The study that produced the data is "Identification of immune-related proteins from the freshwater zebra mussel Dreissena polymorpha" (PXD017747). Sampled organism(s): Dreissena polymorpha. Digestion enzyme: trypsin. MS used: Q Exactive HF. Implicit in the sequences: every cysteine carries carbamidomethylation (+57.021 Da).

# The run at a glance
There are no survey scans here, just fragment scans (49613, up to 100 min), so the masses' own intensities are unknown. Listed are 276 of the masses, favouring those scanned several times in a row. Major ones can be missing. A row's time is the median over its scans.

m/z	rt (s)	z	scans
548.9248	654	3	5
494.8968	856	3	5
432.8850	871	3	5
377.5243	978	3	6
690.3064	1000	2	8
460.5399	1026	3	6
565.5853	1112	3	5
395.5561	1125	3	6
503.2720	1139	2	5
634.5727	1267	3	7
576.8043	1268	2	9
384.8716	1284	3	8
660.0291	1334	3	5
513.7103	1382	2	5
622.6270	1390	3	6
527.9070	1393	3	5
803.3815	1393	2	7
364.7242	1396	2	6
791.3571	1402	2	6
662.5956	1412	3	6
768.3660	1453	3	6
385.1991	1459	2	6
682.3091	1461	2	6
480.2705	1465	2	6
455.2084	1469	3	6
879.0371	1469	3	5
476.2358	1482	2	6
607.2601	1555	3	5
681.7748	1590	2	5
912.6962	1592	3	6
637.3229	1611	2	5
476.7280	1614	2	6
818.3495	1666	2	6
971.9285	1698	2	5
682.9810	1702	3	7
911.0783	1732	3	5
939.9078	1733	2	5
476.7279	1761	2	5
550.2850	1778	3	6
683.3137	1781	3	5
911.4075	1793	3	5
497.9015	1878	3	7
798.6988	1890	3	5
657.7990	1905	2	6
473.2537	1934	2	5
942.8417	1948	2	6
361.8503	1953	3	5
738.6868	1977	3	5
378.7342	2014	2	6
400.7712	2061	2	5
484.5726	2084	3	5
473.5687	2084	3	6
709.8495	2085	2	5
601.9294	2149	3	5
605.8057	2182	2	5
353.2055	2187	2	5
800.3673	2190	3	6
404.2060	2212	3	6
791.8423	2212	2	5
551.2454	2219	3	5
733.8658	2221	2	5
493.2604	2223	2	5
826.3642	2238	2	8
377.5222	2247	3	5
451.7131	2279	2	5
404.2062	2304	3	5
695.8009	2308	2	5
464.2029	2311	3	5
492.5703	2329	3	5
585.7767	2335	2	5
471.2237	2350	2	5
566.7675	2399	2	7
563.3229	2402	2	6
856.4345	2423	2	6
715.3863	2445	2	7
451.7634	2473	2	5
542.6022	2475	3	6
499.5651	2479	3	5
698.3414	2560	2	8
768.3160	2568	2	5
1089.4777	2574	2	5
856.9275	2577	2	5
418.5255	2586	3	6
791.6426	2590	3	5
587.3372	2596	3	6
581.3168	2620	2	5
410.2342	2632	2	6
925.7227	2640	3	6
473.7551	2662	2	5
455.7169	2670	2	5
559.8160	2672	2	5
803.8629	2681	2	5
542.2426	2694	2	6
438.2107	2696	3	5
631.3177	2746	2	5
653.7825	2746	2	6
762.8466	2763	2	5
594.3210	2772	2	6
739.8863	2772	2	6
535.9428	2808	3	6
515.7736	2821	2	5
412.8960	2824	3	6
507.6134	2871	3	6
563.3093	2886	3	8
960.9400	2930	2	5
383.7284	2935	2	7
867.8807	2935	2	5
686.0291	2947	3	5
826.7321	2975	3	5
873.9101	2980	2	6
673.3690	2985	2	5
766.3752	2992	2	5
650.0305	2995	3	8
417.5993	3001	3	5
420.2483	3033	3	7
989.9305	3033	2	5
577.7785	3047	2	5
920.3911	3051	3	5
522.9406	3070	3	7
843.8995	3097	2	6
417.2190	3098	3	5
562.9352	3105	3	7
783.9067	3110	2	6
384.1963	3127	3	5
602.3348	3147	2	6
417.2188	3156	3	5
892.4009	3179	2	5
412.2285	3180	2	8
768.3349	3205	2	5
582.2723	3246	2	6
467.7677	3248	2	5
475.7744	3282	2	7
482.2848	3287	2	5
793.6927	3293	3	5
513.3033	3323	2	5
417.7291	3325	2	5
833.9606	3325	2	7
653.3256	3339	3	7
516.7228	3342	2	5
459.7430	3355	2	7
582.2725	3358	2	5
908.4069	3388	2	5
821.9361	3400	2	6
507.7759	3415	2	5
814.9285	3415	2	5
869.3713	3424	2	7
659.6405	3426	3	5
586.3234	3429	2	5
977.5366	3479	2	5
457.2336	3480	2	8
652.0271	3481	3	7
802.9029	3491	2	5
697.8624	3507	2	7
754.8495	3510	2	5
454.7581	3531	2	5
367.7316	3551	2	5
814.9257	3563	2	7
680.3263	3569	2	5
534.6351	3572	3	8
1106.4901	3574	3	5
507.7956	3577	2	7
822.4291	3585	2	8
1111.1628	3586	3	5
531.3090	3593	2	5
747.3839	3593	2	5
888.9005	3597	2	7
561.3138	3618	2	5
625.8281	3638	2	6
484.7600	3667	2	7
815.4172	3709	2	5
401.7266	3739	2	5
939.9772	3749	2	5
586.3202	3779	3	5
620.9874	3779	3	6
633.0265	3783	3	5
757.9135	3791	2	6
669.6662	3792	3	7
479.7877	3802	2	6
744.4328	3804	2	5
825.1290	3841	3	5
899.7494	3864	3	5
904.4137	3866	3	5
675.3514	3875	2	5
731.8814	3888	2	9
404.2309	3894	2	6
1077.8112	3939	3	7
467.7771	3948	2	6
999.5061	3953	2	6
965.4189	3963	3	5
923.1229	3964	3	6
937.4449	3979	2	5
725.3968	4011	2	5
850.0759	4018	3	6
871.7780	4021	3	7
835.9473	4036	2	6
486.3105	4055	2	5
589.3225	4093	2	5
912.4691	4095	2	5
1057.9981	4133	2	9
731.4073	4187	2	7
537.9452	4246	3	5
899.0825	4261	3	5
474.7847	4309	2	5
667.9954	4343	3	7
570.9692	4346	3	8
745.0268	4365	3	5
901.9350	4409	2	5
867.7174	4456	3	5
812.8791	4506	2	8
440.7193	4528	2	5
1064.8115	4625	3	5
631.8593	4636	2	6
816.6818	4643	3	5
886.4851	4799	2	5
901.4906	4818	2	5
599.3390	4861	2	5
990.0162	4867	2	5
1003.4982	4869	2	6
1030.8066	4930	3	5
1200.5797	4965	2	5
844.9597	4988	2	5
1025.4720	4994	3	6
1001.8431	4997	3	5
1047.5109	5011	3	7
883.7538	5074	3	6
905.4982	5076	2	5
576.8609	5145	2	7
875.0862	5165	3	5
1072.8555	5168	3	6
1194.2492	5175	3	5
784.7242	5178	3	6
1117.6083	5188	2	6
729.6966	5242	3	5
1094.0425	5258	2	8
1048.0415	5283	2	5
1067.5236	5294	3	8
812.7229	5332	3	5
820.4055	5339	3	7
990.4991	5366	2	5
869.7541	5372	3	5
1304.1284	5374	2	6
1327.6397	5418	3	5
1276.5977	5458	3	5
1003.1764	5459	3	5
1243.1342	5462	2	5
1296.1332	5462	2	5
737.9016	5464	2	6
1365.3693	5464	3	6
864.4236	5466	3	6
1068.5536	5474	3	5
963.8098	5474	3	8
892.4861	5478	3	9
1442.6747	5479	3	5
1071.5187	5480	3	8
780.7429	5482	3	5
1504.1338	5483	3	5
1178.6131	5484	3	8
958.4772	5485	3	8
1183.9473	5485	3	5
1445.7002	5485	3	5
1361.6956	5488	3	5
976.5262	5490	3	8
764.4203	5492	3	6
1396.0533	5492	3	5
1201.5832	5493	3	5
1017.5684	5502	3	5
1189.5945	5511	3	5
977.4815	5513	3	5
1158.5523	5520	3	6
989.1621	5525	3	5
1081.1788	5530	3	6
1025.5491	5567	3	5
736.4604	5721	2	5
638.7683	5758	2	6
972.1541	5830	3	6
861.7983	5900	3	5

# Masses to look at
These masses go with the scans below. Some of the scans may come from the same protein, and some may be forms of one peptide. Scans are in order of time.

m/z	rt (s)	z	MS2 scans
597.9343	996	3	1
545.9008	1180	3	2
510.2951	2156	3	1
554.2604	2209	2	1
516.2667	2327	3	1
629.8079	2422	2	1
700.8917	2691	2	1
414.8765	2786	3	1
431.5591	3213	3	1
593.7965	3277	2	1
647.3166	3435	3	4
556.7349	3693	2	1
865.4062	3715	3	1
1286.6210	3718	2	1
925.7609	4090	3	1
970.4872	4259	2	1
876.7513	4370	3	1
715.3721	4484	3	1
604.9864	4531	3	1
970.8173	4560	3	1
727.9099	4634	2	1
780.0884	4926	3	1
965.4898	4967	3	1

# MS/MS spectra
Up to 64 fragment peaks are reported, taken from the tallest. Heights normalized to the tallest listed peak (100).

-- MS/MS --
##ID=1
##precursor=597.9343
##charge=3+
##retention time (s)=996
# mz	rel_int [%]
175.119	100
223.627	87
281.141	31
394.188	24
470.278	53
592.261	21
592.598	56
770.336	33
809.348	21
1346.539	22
Peaks accounted for: y1 at 175.119 | y3²⁺ at 223.627 | y4²⁺ at 281.141 | y6²⁺ at 394.188 | b4 at 470.278 | b11 at 1346.539 | b13²⁺ at 809.348 | y6-NH3 at 770.336 | parent-NH3³⁺ at 592.261
Ranked matches:
1) RIAECCTNPEDRDR: 90%

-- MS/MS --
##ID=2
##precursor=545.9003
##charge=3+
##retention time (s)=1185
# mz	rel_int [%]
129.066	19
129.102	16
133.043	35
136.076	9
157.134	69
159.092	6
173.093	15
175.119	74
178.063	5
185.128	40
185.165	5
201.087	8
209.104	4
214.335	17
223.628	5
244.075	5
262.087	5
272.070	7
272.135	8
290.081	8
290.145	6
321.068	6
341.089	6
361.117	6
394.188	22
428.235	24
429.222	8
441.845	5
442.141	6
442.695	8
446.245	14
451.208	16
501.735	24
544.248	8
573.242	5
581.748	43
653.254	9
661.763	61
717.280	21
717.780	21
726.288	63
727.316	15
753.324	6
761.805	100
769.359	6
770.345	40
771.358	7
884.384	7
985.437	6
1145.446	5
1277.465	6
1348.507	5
Relative to scan 1, the neutral mass is about 156.10 Da lighter. Recurring here: scan 1's y1, y3²⁺ and y6²⁺.
Peaks accounted for: y1 at 175.119 | y2 at 290.145 | y3 at 446.245 | y3²⁺ at 223.628 | y6²⁺ at 394.188 | y7²⁺ at 451.208 | y8²⁺ at 501.735 | y9²⁺ at 581.748 | y10²⁺ at 661.763 | y11²⁺ at 726.288 | y12²⁺ at 761.805 | b2 at 185.128 | y2-H2O at 272.135 | y3-H2O at 428.235 | y3-NH3 at 429.222 | y4-NH3 at 544.248 | y6-H2O at 769.359 | y6-NH3 at 770.345 | y7-NH3 at 884.384 | y7-NH3²⁺ at 442.695 | y8-NH3 at 985.437 | y9-NH3²⁺ at 573.242 | y10-NH3²⁺ at 653.254 | y11-NH3²⁺ at 717.780 | a2 at 157.134 | AE-CO internal at 173.093 | AE internal at 201.087 | CT-H2O internal at 244.075 | CT internal at 262.087 | EC-H2O internal at 272.070 | EC internal at 290.081 | CC internal at 321.068 | AEC internal at 361.117 | C(cam) immonium at 133.043
Ranked matches:
1) IAECCTNPEDRDR: 99%

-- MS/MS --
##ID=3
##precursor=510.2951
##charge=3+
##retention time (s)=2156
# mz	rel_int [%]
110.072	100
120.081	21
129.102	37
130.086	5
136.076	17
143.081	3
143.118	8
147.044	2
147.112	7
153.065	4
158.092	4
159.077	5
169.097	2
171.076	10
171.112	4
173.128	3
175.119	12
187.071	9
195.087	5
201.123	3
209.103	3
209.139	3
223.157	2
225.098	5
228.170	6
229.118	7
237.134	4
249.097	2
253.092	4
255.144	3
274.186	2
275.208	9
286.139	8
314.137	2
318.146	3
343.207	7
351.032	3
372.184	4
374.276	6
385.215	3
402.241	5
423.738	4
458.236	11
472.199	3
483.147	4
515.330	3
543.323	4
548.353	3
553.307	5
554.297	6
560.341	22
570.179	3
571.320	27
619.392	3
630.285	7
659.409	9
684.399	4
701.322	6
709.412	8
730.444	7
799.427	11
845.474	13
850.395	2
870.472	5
Peaks accounted for: y1 at 147.112 | y2 at 275.208 | y3 at 374.276 | y5 at 560.341 | y6 at 659.409 | y7 at 730.444 | y8 at 845.474 | b5 at 458.236 | b6 at 571.320 | b7 at 684.399 | b8 at 799.427 | b9 at 870.472 | y1-H2O at 129.102 | y1-NH3 at 130.086 | b6-H2O at 553.307 | b6-NH3 at 554.297 | a6 at 543.323 | DAV internal at 286.139
Ranked matches:
1) KANSGLIDAVGEVKK: 99%

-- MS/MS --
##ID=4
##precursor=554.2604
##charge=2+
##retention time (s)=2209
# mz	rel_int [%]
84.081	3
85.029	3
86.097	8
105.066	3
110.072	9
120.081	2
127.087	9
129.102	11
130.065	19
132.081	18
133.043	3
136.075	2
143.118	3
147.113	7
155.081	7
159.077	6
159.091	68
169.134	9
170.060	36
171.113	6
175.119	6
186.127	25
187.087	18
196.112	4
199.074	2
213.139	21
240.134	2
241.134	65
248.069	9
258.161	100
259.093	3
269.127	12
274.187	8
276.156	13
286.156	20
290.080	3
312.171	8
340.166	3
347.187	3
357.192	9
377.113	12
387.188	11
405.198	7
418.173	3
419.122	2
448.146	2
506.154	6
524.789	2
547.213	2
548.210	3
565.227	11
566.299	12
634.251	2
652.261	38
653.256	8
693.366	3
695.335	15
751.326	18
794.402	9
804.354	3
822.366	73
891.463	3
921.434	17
Peaks accounted for: y1 at 147.113 | y2 at 276.156 | y3 at 405.198 | y4 at 565.227 | y5 at 652.261 | y6 at 751.326 | y7 at 822.366 | y8 at 921.434 | b2 at 286.156 | b3 at 357.192 | y1-H2O at 129.102 | y3-H2O at 387.188 | y4-H2O at 547.213 | y5-H2O at 634.251 | y7-H2O at 804.354 | a2 at 258.161 | VA-CO internal at 143.118 | VA internal at 171.113 | SC internal at 248.069 | EE internal at 259.093 | CE internal at 290.080 | SCE internal at 377.113 | AVSC internal at 418.173 | CEE internal at 419.122 | SCEE internal at 506.154 | K-NH3 immonium at 84.081 | C(cam) immonium at 133.043 | W immonium at 159.091
Ranked matches:
1) WVAVSCEEK: 99%

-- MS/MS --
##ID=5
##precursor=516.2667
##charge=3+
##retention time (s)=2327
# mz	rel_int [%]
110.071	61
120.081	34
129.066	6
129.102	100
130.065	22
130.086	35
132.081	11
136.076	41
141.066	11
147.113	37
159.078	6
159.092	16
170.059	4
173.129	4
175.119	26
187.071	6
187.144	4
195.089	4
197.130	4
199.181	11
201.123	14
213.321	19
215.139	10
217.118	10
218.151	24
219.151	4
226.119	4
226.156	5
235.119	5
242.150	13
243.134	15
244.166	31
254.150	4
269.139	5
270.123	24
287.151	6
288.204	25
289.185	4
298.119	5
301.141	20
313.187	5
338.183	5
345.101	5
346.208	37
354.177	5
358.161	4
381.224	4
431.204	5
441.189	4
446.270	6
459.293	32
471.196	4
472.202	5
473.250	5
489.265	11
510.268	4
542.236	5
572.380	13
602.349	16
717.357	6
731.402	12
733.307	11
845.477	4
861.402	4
Peaks accounted for: y1 at 147.113 | y2 at 218.151 | y3 at 289.185 | y4 at 346.208 | y5 at 459.293 | y6 at 572.380 | y1-H2O at 129.102 | y1-NH3 at 130.086 | y2-NH3 at 201.123 | b2-NH3 at 298.119 | b4-H2O at 471.196 | b6-NH3²⁺ at 358.161 | a2 at 287.151 | parent-H2O³⁺ at 510.268 | IGA internal at 242.150 | IGAA internal at 313.187 | DNEI internal at 472.202 | W immonium at 159.092
Ranked matches:
1) QWSSKDNEIIGAAK: 90%

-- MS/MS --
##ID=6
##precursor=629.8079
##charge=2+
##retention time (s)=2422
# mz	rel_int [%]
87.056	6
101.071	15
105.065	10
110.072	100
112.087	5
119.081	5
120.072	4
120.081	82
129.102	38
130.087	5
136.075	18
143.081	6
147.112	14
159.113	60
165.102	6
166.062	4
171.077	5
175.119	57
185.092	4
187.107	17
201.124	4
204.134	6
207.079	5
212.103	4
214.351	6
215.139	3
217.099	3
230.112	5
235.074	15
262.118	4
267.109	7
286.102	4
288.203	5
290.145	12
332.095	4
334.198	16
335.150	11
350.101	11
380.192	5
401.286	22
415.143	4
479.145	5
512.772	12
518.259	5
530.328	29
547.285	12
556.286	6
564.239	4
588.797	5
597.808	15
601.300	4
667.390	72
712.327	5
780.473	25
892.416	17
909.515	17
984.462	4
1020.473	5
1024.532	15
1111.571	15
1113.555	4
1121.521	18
Peaks accounted for: y1 at 175.119 | y2 at 288.203 | y3 at 401.286 | y4 at 530.328 | y5 at 667.390 | y5²⁺ at 334.198 | y6 at 780.473 | y7 at 909.515 | y8 at 1024.532 | y8²⁺ at 512.772 | y9 at 1111.571 | y9²⁺ at 556.286 | b2 at 235.074 | b3 at 350.101 | b4 at 479.145 | y9-H2O²⁺ at 547.285 | b2-CH4SO at 171.077 | b3-CH4SO at 286.102 | b4-CH4SO at 415.143 | a2 at 207.079 | parent-CH4SO²⁺ at 597.808 | HE internal at 267.109 | EIH internal at 380.192 | H immonium at 110.072 | R-NH3 immonium at 112.087
Ranked matches:
1) M[+15.9949]SDEIHEIIR: 99%

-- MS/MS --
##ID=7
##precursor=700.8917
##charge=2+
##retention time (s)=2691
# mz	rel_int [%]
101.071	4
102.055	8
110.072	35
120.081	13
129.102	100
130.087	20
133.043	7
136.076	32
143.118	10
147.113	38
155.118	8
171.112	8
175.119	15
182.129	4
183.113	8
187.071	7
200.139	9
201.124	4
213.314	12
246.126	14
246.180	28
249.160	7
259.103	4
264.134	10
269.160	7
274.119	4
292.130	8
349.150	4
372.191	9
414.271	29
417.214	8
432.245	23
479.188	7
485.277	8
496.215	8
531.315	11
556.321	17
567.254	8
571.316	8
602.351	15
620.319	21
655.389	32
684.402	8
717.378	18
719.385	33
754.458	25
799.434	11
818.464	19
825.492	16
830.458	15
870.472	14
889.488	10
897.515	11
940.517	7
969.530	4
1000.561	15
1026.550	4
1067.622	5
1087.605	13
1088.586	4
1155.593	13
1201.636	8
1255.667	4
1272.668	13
Against scan 3, the neutral mass is about 128.09 Da lighter. Recurring here: scan 3's b6, b7, b8, b9 and y1. Moved by the same mass: that scan's y3 to 246.180 (y2 here), y5 to 432.245 (y4 here), y6 to 531.315 (y5 here), y7 to 602.351 (y6 here), y8 to 717.378 (y7 here).
Peaks accounted for: y1 at 147.113 | y2 at 246.180 | y4 at 432.245 | y5 at 531.315 | y6 at 602.351 | y7 at 717.378 | y8 at 830.458 | y10 at 1000.561 | y11 at 1087.605 | y12 at 1201.636 | y13 at 1272.668 | b2 at 200.139 | b6 at 571.316 | b7 at 684.402 | b8 at 799.434 | b9 at 870.472 | b10 at 969.530 | b10²⁺ at 485.277 | b11 at 1026.550 | b12 at 1155.593 | y1-H2O at 129.102 | y1-NH3 at 130.087 | y13-NH3 at 1255.667 | b2-H2O at 182.129 | b2-NH3 at 183.113 | NSG internal at 259.103 | E immonium at 102.055
Ranked matches:
1) KANSGLIDAVGEVK: 99%

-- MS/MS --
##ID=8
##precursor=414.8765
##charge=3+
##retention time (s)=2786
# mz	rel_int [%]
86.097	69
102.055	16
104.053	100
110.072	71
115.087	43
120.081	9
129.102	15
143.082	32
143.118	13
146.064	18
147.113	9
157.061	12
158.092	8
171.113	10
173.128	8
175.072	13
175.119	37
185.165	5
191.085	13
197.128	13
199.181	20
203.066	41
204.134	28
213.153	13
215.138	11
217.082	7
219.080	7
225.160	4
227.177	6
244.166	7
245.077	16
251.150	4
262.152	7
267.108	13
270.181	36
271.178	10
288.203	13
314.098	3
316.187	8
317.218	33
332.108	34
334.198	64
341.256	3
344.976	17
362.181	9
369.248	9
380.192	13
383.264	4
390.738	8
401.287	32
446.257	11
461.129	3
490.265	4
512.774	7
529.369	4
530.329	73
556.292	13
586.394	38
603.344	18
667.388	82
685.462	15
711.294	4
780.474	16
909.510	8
Compared with scan 6, this peptide measures about 15.99 Da lighter. The peaks in common include scan 6's y3, y4, y5, y5²⁺, y6, y7, y8²⁺ and y9²⁺. Shifted by that mass: that scan's b2 to 219.080.
Peaks accounted for: y1 at 175.119 | y2 at 288.203 | y3 at 401.287 | y4 at 530.329 | y5 at 667.388 | y5²⁺ at 334.198 | y6 at 780.474 | y6²⁺ at 390.738 | y7 at 909.510 | y8²⁺ at 512.774 | y9²⁺ at 556.292 | b2 at 219.080 | y1-NH3 at 158.092 | y2-NH3 at 271.178 | y7-H2O²⁺ at 446.257 | a2 at 191.085 | SD-CO internal at 175.072 | II-CO internal at 199.181 | SD internal at 203.066 | DE-CO internal at 217.082 | II internal at 227.177 | DE internal at 245.077 | IH internal at 251.150 | HE internal at 267.108 | SDE-H2O internal at 314.098 | SDE internal at 332.108 | EIH-H2O internal at 362.181 | EIH internal at 380.192 | L/I immonium at 86.097 | E immonium at 102.055 | M immonium at 104.053 | H immonium at 110.072
Ranked matches:
1) MSDEIHEIIR: 99%
Probably mixed in: AAVGIVIGK (2+, m/z 414.27): b2 at 143.082 | y1 at 147.113 | y2 at 204.134 | y3 at 317.218 | y5 at 529.369 | y6 at 586.394 | y7 at 685.462

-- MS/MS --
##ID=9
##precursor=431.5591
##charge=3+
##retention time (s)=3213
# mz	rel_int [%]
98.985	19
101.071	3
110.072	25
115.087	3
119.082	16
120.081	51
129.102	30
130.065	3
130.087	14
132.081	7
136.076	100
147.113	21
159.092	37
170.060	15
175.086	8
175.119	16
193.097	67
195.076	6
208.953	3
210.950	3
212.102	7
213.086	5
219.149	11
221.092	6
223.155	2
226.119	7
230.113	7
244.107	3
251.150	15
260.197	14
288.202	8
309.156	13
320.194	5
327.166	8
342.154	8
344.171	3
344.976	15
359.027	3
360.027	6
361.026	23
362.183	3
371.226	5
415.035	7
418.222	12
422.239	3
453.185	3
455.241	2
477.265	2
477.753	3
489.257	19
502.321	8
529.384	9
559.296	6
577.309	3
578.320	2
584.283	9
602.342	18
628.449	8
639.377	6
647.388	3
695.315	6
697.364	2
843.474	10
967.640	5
Peaks accounted for: y1 at 147.113 | y2 at 260.197 | y4 at 502.321 | y5 at 639.377 | y5²⁺ at 320.194 | y7 at 843.474 | y7²⁺ at 422.239 | b2 at 221.092 | y1-H2O at 129.102 | y1-NH3 at 130.087 | y3-H2O at 371.226 | y8-H2O²⁺ at 477.265 | y8-NH3²⁺ at 477.753 | a2 at 193.097 | TQ-H2O internal at 212.102 | TQ internal at 230.113 | GFH internal at 342.154 | GFHL internal at 455.241 | Q immonium at 101.071 | H immonium at 110.072 | F immonium at 120.081 | Y immonium at 136.076
Ranked matches:
1) GYTQGFHLELK: 99%
Probably mixed in: IHPQTIIAGWR (3+, m/z 431.25): y1 at 175.119 | b2 at 251.150 | y3 at 418.222 | y4 at 489.257 | b5 at 577.309 | y5 at 602.342

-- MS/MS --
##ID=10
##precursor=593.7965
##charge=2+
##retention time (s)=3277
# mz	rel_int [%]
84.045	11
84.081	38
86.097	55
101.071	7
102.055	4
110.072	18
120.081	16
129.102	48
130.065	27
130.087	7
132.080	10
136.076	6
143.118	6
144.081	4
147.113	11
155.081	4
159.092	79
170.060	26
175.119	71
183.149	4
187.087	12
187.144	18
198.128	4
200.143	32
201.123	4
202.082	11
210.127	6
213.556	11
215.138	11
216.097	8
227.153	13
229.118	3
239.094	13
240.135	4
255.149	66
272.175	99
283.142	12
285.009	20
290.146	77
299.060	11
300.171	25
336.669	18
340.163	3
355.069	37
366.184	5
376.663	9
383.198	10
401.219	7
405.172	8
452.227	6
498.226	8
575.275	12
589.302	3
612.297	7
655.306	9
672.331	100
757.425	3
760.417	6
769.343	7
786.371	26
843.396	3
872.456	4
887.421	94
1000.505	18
Peaks accounted for: y1 at 175.119 | y2 at 290.146 | y3 at 405.172 | y5 at 575.275 | y6 at 672.331 | y6²⁺ at 336.669 | y7 at 786.371 | y8 at 887.421 | y9 at 1000.505 | b2 at 300.171 | b3 at 401.219 | y6-NH3 at 655.306 | y7-NH3 at 769.343 | a2 at 272.175 | PG internal at 155.081 | LT-CO internal at 187.144 | ID-CO internal at 201.123 | LT internal at 215.138 | TN internal at 216.097 | ID internal at 229.118 | L/I immonium at 86.097 | W immonium at 159.092
Ranked matches:
1) WLTNPGIDDR: 99%

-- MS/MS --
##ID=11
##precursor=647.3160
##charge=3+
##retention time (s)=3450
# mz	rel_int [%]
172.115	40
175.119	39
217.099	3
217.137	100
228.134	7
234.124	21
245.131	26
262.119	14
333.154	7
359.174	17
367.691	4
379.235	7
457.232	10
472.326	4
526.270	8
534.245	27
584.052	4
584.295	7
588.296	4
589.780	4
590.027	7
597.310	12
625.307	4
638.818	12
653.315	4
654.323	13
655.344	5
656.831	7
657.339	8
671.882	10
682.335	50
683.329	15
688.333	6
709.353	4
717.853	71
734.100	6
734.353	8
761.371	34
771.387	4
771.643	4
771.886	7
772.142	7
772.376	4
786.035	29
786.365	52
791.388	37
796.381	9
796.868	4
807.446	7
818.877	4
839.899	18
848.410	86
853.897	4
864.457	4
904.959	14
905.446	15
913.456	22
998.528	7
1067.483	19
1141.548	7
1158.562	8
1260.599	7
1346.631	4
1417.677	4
Peaks accounted for: -
Ranked matches: unassigned

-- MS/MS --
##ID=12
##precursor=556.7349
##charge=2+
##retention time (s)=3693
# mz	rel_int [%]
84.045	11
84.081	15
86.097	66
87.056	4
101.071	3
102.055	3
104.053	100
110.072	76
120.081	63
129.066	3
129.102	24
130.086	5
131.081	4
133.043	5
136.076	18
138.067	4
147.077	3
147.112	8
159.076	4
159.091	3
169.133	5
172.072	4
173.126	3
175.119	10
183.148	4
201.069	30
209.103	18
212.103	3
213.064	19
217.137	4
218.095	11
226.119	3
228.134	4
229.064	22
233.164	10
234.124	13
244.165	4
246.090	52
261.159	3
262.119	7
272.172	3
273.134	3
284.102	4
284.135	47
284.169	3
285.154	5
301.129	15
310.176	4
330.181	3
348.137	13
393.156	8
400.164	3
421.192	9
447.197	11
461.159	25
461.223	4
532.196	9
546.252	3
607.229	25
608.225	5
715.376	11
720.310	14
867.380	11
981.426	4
Peaks accounted for: y2 at 147.077 | y3 at 284.135 | y4 at 447.197 | y5 at 607.229 | y6 at 720.310 | y7 at 867.380 | y8 at 981.426 | b2 at 246.090 | b3 at 393.156 | y2-H2O at 129.066 | b2-NH3 at 229.064 | a2 at 218.095 | HA internal at 209.103 | FL-CO internal at 233.164 | NF-CO internal at 234.124 | FL internal at 261.159 | NF internal at 262.119 | YH-CO internal at 273.134 | YH internal at 301.129 | FLC internal at 421.192 | CYH internal at 461.159 | CYHA internal at 532.196 | L/I immonium at 86.097 | N immonium at 87.056 | M immonium at 104.053 | H immonium at 110.072 | F immonium at 120.081 | C(cam) immonium at 133.043 | Y immonium at 136.076
Ranked matches:
1) MNFLCYHAG: 99%

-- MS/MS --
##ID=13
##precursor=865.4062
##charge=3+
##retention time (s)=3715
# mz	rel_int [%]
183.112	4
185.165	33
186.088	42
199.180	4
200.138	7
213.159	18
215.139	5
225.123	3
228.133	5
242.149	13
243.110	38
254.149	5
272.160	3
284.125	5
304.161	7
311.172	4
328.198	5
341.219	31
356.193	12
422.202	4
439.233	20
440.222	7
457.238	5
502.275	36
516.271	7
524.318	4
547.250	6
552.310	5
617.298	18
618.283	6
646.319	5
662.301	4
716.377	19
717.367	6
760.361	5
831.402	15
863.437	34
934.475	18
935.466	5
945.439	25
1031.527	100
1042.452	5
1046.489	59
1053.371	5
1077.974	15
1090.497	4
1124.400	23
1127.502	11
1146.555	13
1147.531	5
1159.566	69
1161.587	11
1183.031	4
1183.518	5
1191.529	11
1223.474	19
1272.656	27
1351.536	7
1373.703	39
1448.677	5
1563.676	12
Peaks accounted for: y4 at 502.275 | y5 at 617.298 | y6 at 716.377 | y7 at 863.437 | y8 at 934.475 | y9 at 1031.527 | y9²⁺ at 516.271 | y10 at 1146.555 | y18²⁺ at 1042.452 | y19²⁺ at 1077.974 | y20²⁺ at 1127.502 | y21²⁺ at 1191.529 | b2 at 213.159 | b3 at 341.219 | b13 at 1448.677 | b14 at 1563.676 | y21-NH3²⁺ at 1183.031 | a2 at 185.165 | QV-CO internal at 200.138 | QV internal at 228.133 | LQ internal at 242.149 | DPA internal at 284.125
Ranked matches:
1) VLQVAQQEAENSEDPAFVDNVNR + a sodium ion in place of a proton (+21.982 Da) (site open): 90%

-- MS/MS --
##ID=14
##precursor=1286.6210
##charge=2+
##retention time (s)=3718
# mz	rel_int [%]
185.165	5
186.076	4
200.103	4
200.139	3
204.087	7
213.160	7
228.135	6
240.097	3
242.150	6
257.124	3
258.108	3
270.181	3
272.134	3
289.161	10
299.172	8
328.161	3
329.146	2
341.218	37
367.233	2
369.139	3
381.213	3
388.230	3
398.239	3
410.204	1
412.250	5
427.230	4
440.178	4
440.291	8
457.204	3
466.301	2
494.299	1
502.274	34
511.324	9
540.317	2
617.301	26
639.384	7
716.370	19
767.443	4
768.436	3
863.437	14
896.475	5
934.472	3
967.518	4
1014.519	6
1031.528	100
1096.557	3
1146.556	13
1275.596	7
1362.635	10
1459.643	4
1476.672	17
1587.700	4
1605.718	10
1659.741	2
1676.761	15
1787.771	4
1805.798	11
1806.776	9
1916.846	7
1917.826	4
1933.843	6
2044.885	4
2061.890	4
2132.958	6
Against scan 13, the neutral mass is about 21.97 Da lighter. Recurring here: that scan's b3, y4, y5, y6, y7, y8, y9 and y10.
Peaks accounted for: y2 at 289.161 | y3 at 388.230 | y4 at 502.274 | y5 at 617.301 | y6 at 716.370 | y7 at 863.437 | y8 at 934.472 | y9 at 1031.528 | y10 at 1146.556 | y11 at 1275.596 | y12 at 1362.635 | y13 at 1476.672 | y14 at 1605.718 | y15 at 1676.761 | y16 at 1805.798 | y17 at 1933.843 | y18 at 2061.890 | y19 at 2132.958 | b2 at 213.160 | b3 at 341.218 | b4 at 440.291 | b5 at 511.324 | b6 at 639.384 | b7 at 767.443 | b8 at 896.475 | b9 at 967.518 | b10 at 1096.557 | y2-NH3 at 272.134 | y13-NH3 at 1459.643 | y14-H2O at 1587.700 | y15-NH3 at 1659.741 | y16-H2O at 1787.771 | y17-NH3 at 1916.846 | y18-NH3 at 2044.885 | b5-NH3 at 494.299 | a2 at 185.165 | AQ internal at 200.103 | QV-CO internal at 200.139 | QV internal at 228.135 | QE-H2O internal at 240.097 | LQ internal at 242.150 | QQ internal at 257.124 | QE internal at 258.108 | QVA internal at 299.172 | AQQ internal at 328.161 | QEA internal at 329.146 | QVAQ internal at 427.230 | AQQE internal at 457.204
Ranked matches:
1) VLQVAQQEAENSEDPAFVDNVNR: 99%

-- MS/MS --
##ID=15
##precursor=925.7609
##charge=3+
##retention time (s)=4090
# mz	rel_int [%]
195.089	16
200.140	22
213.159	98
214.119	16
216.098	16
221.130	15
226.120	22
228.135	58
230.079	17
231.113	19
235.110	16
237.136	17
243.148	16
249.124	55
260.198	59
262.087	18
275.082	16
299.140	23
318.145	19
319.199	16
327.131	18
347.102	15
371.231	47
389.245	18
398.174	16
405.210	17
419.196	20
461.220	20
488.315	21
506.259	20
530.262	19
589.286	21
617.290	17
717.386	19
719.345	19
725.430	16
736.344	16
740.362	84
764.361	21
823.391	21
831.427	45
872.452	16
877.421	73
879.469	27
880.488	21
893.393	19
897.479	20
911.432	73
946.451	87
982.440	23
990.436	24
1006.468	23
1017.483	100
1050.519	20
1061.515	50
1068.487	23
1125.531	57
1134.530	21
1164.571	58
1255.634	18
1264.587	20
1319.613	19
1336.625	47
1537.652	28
Peaks accounted for: y3 at 405.210 | y4 at 506.259 | y6 at 740.362 | y7 at 877.421 | y8 at 1006.468 | y9 at 1134.530 | y12 at 1537.652 | y16²⁺ at 990.436 | b2 at 213.159
Ranked matches:
1) IVFTSTFLNNTNCEQEHSFTTER: 90%

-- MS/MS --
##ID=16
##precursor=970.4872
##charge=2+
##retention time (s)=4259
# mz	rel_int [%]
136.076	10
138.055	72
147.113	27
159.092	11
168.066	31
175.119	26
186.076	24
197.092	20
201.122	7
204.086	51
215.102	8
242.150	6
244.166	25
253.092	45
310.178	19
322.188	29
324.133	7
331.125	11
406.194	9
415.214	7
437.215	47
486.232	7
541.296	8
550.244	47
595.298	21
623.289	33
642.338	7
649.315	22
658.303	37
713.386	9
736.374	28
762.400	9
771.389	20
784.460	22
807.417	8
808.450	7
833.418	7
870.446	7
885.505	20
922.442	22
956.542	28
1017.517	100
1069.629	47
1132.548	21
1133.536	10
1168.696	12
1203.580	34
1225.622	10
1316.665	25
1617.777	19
Peaks accounted for: y1 at 147.113 | y4 at 406.194 | y6 at 550.244 | y7 at 649.315 | y8 at 762.400 | y11 at 1017.517 | y12 at 1132.548 | y13 at 1203.580 | y14 at 1316.665 | y16 at 1617.777 | b3 at 322.188 | b4 at 437.215 | b5 at 623.289 | b6 at 736.374 | b7 at 807.417 | b8 at 922.442 | a5 at 595.298 | HD internal at 253.092 | AHD internal at 324.133 | DWLA internal at 486.232 | W immonium at 159.092
Ranked matches:
1) LAHDWLADPSALVGSSGDK with an M+1 precursor: 99%

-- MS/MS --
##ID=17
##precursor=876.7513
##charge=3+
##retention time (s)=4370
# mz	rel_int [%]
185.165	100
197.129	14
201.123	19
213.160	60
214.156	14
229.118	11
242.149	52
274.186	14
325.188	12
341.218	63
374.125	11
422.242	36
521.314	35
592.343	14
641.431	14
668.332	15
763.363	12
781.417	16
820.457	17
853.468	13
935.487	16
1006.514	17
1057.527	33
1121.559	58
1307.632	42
Peaks accounted for: y3 at 422.242 | y4 at 521.314 | y5 at 592.343 | y7 at 820.457 | y8 at 935.487 | y9 at 1006.514 | y10 at 1121.559 | y11 at 1307.632 | b2 at 213.160 | b3 at 341.218 | y6-CH4SO at 641.431 | a2 at 185.165 | DL-CO internal at 201.123 | LQ-CO internal at 214.156 | DL internal at 229.118 | LQ internal at 242.149
Ranked matches:
1) VLQLTTYDEEEWDADDLAVM[+15.9949]KK: 90%

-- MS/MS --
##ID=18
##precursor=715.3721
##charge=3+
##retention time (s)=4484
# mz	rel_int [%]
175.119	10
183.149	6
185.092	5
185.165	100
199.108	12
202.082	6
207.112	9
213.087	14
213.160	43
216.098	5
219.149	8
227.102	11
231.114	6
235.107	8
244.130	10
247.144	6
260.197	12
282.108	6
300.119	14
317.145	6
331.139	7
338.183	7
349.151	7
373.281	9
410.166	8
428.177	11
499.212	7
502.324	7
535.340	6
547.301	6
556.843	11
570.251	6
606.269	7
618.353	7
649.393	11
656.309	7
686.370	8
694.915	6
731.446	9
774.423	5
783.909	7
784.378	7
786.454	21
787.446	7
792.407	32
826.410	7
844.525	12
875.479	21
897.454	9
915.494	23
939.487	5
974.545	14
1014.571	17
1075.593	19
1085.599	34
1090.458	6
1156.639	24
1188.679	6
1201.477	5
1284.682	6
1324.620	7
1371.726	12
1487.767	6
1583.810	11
Peaks accounted for: y2 at 260.197 | y3 at 373.281 | y4 at 502.324 | y5 at 649.393 | y6 at 786.454 | y7 at 915.494 | y8 at 1014.571 | y9 at 1085.599 | y10 at 1156.639 | y12 at 1371.726 | y12²⁺ at 686.370 | y14 at 1583.810 | y14²⁺ at 792.407 | b2 at 213.160 | a2 at 185.165 | PD-CO internal at 185.092 | SN internal at 202.082 | FS-CO internal at 207.112 | PD internal at 213.087 | SQ internal at 216.098 | VF-CO internal at 219.149 | FS internal at 235.107 | VF internal at 247.144 | PDS-H2O internal at 282.108 | PDS internal at 300.119 | FSN-H2O internal at 331.139 | FSN internal at 349.151 | PDSQ internal at 428.177 | PDSQA internal at 499.212 | PDSQAA internal at 570.251
Ranked matches:
1) IVFSNPDSQAAVEHFELLK: 99%

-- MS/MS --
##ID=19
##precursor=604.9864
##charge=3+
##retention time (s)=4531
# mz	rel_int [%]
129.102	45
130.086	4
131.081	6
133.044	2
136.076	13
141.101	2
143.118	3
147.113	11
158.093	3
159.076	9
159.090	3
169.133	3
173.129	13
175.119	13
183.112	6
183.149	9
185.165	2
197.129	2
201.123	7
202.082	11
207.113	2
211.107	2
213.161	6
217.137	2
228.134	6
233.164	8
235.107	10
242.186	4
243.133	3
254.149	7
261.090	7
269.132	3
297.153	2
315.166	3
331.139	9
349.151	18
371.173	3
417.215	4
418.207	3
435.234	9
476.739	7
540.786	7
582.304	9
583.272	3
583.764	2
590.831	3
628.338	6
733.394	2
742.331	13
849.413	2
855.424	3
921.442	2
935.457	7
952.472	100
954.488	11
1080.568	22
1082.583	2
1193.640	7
Peaks accounted for: y1 at 175.119 | y3 at 435.234 | y4 at 582.304 | y5 at 742.331 | y6 at 855.424 | y7 at 952.472 | y7²⁺ at 476.739 | y8 at 1080.568 | y8²⁺ at 540.786 | y9 at 1193.640 | b2 at 159.076 | b7 at 733.394 | y1-NH3 at 158.093 | y3-NH3 at 418.207 | y7-NH3 at 935.457 | b3-H2O at 254.149 | a2 at 131.081 | SL-CO internal at 173.129 | SL-H2O internal at 183.112 | SL internal at 201.123 | NS internal at 202.082 | SF-CO internal at 207.113 | LN internal at 228.134 | SF internal at 235.107 | IK internal at 242.186 | SLN-H2O internal at 297.153 | SLN internal at 315.166 | NSF-H2O internal at 331.139 | NSF internal at 349.151 | PIC internal at 371.173 | C(cam) immonium at 133.044 | Y immonium at 136.076
Ranked matches:
1) ASLNSFIKPICFPYR: 99%

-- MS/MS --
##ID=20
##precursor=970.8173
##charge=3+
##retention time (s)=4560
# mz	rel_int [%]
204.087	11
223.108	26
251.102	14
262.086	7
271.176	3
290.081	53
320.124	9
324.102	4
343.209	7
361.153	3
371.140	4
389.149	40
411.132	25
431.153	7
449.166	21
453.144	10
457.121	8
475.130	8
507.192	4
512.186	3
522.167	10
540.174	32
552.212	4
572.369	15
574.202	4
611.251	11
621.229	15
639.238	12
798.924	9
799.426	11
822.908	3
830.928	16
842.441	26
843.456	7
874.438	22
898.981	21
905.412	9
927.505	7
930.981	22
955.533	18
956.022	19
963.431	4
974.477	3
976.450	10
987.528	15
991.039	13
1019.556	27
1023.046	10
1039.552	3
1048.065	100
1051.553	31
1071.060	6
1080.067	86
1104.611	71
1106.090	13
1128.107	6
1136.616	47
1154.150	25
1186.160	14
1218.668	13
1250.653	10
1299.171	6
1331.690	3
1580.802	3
Peaks accounted for: y5 at 572.369 | y16²⁺ at 830.928 | y17²⁺ at 874.438 | y18²⁺ at 930.981 | y19²⁺ at 987.528 | y20²⁺ at 1023.046 | y21²⁺ at 1051.553 | y22²⁺ at 1080.067 | y23²⁺ at 1136.616 | y24²⁺ at 1186.160 | y25²⁺ at 1250.653 | b2 at 251.102 | b3 at 411.132 | b4 at 540.174 | b5 at 639.238 | y9-NH3 at 927.505 | y16-CH4SO²⁺ at 798.924 | y17-CH4SO²⁺ at 842.441 | y18-CH4SO²⁺ at 898.981 | y20-CH4SO²⁺ at 991.039 | y21-CH4SO²⁺ at 1019.556 | y22-CH4SO²⁺ at 1048.065 | y22-H2O²⁺ at 1071.060 | y23-CH4SO²⁺ at 1104.611 | y23-NH3²⁺ at 1128.107 | y25-CH4SO²⁺ at 1218.668 | b4-H2O at 522.167 | b5-H2O at 621.229 | a2 at 223.108 | a5 at 611.251 | CE-CO internal at 262.086 | CE internal at 290.081 | M[+15.9949]AT internal at 320.124 | YC internal at 324.102 | CEV-H2O internal at 371.140 | CEV internal at 389.149 | YCE internal at 453.144 | YCEV internal at 552.212 | y16-CH4SO²⁺ iso1 at 799.426
Ranked matches:
1) SYCEVLGGALLSPVSQSM[+15.9949]ATAAEGALRR: 90%

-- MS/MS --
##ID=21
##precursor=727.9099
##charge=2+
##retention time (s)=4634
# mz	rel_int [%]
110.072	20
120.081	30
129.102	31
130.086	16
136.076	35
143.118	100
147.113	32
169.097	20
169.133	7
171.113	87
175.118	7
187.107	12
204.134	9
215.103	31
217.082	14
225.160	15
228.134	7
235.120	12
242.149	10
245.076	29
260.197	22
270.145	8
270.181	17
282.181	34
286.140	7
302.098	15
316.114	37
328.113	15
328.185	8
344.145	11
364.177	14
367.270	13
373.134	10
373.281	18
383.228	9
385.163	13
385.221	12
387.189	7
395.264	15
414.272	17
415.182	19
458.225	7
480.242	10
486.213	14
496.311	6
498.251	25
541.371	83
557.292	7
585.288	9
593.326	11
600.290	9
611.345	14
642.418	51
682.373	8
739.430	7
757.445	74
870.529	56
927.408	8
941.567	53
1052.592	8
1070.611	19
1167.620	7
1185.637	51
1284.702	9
Peaks accounted for: y1 at 147.113 | y2 at 260.197 | y3 at 373.281 | y5 at 541.371 | y6 at 642.418 | y7 at 757.445 | y8 at 870.529 | y9 at 941.567 | y10 at 1070.611 | y11 at 1185.637 | y11²⁺ at 593.326 | y12 at 1284.702 | b2 at 171.113 | b3 at 270.181 | b6 at 585.288 | y1-H2O at 129.102 | y1-NH3 at 130.086 | y7-H2O at 739.430 | y10-H2O at 1052.592 | y11-H2O at 1167.620 | a2 at 143.118 | a6 at 557.292 | PA internal at 169.097 | VD-CO internal at 187.107 | VD internal at 215.103 | DT internal at 217.082 | DE internal at 245.076 | TPA internal at 270.145 | PAL internal at 282.181 | DEA internal at 316.114 | LVD internal at 328.185 | VDE internal at 344.145 | TPAL internal at 383.228 | PALI internal at 395.264 | VDEA internal at 415.182
Ranked matches:
1) GLVDEAIDTPALIK: 99%

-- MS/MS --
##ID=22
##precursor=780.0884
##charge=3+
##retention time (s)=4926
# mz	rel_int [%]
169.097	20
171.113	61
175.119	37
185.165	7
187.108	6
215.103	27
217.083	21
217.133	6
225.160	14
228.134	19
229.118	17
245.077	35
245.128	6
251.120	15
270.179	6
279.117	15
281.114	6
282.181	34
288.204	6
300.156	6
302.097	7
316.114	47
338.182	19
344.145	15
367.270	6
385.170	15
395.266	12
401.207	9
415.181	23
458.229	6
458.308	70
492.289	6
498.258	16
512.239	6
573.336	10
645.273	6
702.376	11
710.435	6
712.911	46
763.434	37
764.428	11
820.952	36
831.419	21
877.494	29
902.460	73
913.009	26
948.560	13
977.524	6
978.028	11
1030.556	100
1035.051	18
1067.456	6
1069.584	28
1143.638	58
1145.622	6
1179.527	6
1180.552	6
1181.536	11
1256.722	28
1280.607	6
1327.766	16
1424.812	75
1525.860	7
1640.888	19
Relative to scan 21, this peptide measures about 883.44 Da heavier. Shared peaks include scan 21's b2 and b3. Moved by the same mass: scan 21's y1 to 1030.556 (y9 here), y2 to 1143.638 (y10 here), y3 to 1256.722 (y11 here), y5 to 1424.812 (y13 here), y6 to 1525.860 (y14 here).
Peaks accounted for: y1 at 175.119 | y2 at 288.204 | y4 at 458.308 | y5 at 573.336 | y6 at 702.376 | y7 at 831.419 | y8 at 902.460 | y9 at 1030.556 | y10 at 1143.638 | y11 at 1256.722 | y12 at 1327.766 | y13 at 1424.812 | y13²⁺ at 712.911 | y14 at 1525.860 | y14²⁺ at 763.434 | y15 at 1640.888 | y15²⁺ at 820.952 | y16²⁺ at 877.494 | y17²⁺ at 913.009 | y18²⁺ at 977.524 | y19²⁺ at 1035.051 | b2 at 171.113 | b3 at 270.179 | PA internal at 169.097 | VD-CO internal at 187.108 | VD internal at 215.103 | DT internal at 217.083 | ID internal at 229.118 | DE internal at 245.077 | PAL internal at 282.181 | AID internal at 300.156 | EDG internal at 302.097 | DEA internal at 316.114 | VDE internal at 344.145 | DTPA internal at 385.170 | PALI internal at 395.266 | VDEA internal at 415.181 | y18²⁺ iso1 at 978.028
Ranked matches:
1) GLVDEAIDTPALIKAEEDGILR: 99%

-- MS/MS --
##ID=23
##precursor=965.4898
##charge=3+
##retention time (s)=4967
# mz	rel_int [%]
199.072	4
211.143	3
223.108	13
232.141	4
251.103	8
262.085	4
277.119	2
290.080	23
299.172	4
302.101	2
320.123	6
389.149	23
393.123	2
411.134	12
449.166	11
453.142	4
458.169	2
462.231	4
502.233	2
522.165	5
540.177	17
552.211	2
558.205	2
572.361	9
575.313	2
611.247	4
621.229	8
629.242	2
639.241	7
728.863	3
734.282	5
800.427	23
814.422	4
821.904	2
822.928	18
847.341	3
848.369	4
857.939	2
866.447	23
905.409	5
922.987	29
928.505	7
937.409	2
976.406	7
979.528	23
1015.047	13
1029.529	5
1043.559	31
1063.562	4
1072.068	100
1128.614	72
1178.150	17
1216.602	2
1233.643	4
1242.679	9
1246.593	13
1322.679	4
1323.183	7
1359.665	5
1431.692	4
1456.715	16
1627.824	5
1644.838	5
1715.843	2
Against scan 20, this peptide measures about 15.98 Da lighter. Recurring here: that scan's b2, b3, b4, b5 and y5. Moved by the same mass, divided by the ion's charge: that scan's y16²⁺ to 822.928, y17²⁺ to 866.447, y18²⁺ to 922.987, y19²⁺ to 979.528, y20²⁺ to 1015.047.
Peaks accounted for: y5 at 572.361 | y12 at 1233.643 | y16 at 1644.838 | y16²⁺ at 822.928 | y17²⁺ at 866.447 | y18²⁺ at 922.987 | y19²⁺ at 979.528 | y20²⁺ at 1015.047 | y21²⁺ at 1043.559 | y22²⁺ at 1072.068 | y23²⁺ at 1128.614 | y24²⁺ at 1178.150 | y26²⁺ at 1322.679 | b2 at 251.103 | b3 at 411.134 | b4 at 540.177 | b5 at 639.241 | b9 at 937.409 | y12-NH3 at 1216.602 | y14-NH3 at 1431.692 | y16-NH3 at 1627.824 | y16-NH3²⁺ at 814.422 | y17-NH3²⁺ at 857.939 | y22-NH3²⁺ at 1063.562 | b3-H2O at 393.123 | b4-H2O at 522.165 | b5-H2O at 621.229 | b8-H2O at 848.369 | a2 at 223.108 | a5 at 611.247 | CE-CO internal at 262.085 | CE internal at 290.080 | LGGA internal at 299.172 | CEV internal at 389.149 | YCE internal at 453.142 | CEVL internal at 502.233 | YCEV internal at 552.211 | y26²⁺ iso1 at 1323.183
Ranked matches:
1) SYCEVLGGALLSPVSQSMATAAEGALRR: 90%

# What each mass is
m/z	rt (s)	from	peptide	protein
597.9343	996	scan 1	RIAECCTNPEDRDR	Vinculin (A0A9D4N7T8)
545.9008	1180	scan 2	IAECCTNPEDRDR	Vinculin (A0A9D4N7T8)
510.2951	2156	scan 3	KANSGLIDAVGEVKK	Vinculin (A0A9D4N7T8)
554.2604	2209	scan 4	WVAVSCEEK	C-type lectin domain-containing protein (A0A9D4R706)
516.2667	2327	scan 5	QWSSKDNEIIGAAK	Vinculin (A0A9D4N7T8)
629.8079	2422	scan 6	M[+15.9949]SDEIHEIIR	Vinculin (A0A9D4N7T8)
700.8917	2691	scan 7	KANSGLIDAVGEVK	Vinculin (A0A9D4N7T8)
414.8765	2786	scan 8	MSDEIHEIIR	Vinculin (A0A9D4N7T8)
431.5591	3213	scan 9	GYTQGFHLELK	Uncharacterized protein (A0A9D4RSC7)
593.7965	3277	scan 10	WLTNPGIDDR	Vinculin (A0A9D4N7T8)
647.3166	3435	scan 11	no label	-
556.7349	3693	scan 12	MNFLCYHAG	C-type lectin domain-containing protein (A0A9D4R706)
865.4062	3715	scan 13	VLQVAQQEAENSEDPAFVDNVNR and a sodium ion in place of a proton (+21.982 Da), position not fixed by the fragments	Vinculin (A0A9D4N7T8)
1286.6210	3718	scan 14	VLQVAQQEAENSEDPAFVDNVNR	Vinculin (A0A9D4N7T8)
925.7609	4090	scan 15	IVFTSTFLNNTNCEQEHSFTTER	Uncharacterized protein (A0A9D4RSC7)
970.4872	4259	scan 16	LAHDWLADPSALVGSSGDK with an M+1 precursor	Vinculin (A0A9D4N7T8)
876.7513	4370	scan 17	VLQLTTYDEEEWDADDLAVM[+15.9949]KK	Vinculin (A0A9D4N7T8)
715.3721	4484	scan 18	IVFSNPDSQAAVEHFELLK	Vinculin (A0A9D4N7T8)
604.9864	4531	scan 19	ASLNSFIKPICFPYR	C3/C5 convertase (A0A9D4F7F5)
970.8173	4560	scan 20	SYCEVLGGALLSPVSQSM[+15.9949]ATAAEGALRR	C-type lectin domain-containing protein (A0A9D4R706)
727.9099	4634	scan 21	GLVDEAIDTPALIK	Vinculin (A0A9D4N7T8)
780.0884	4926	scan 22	GLVDEAIDTPALIKAEEDGILR	Vinculin (A0A9D4N7T8)
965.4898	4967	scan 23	SYCEVLGGALLSPVSQSMATAAEGALRR	C-type lectin domain-containing protein (A0A9D4R706)

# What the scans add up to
- Scans 1, 2, 3, 5, 6, 7, 8, 10, 13, 14, 16, 17, 18, 21 and 22: 13 peptides of Vinculin (DPMN_012852, A0A9D4N7T8). These scans cover residues 216-247, 258-276, 287-300, 376-385, 555-573, 585-606, 637-659, 693-707 and 856-869 of its 1009 residues.
- Scans 4, 12, 20 and 23: 3 peptides of C-type lectin domain-containing protein (DPMN_099164, A0A9D4R706). These scans cover residues 49-76 and 140-157 of its 200 residues.
- Scans 9 and 15: 2 peptides of Uncharacterized protein (DPMN_000798, A0A9D4RSC7). These scans cover residues 66-88 and 101-111 of its 249 residues.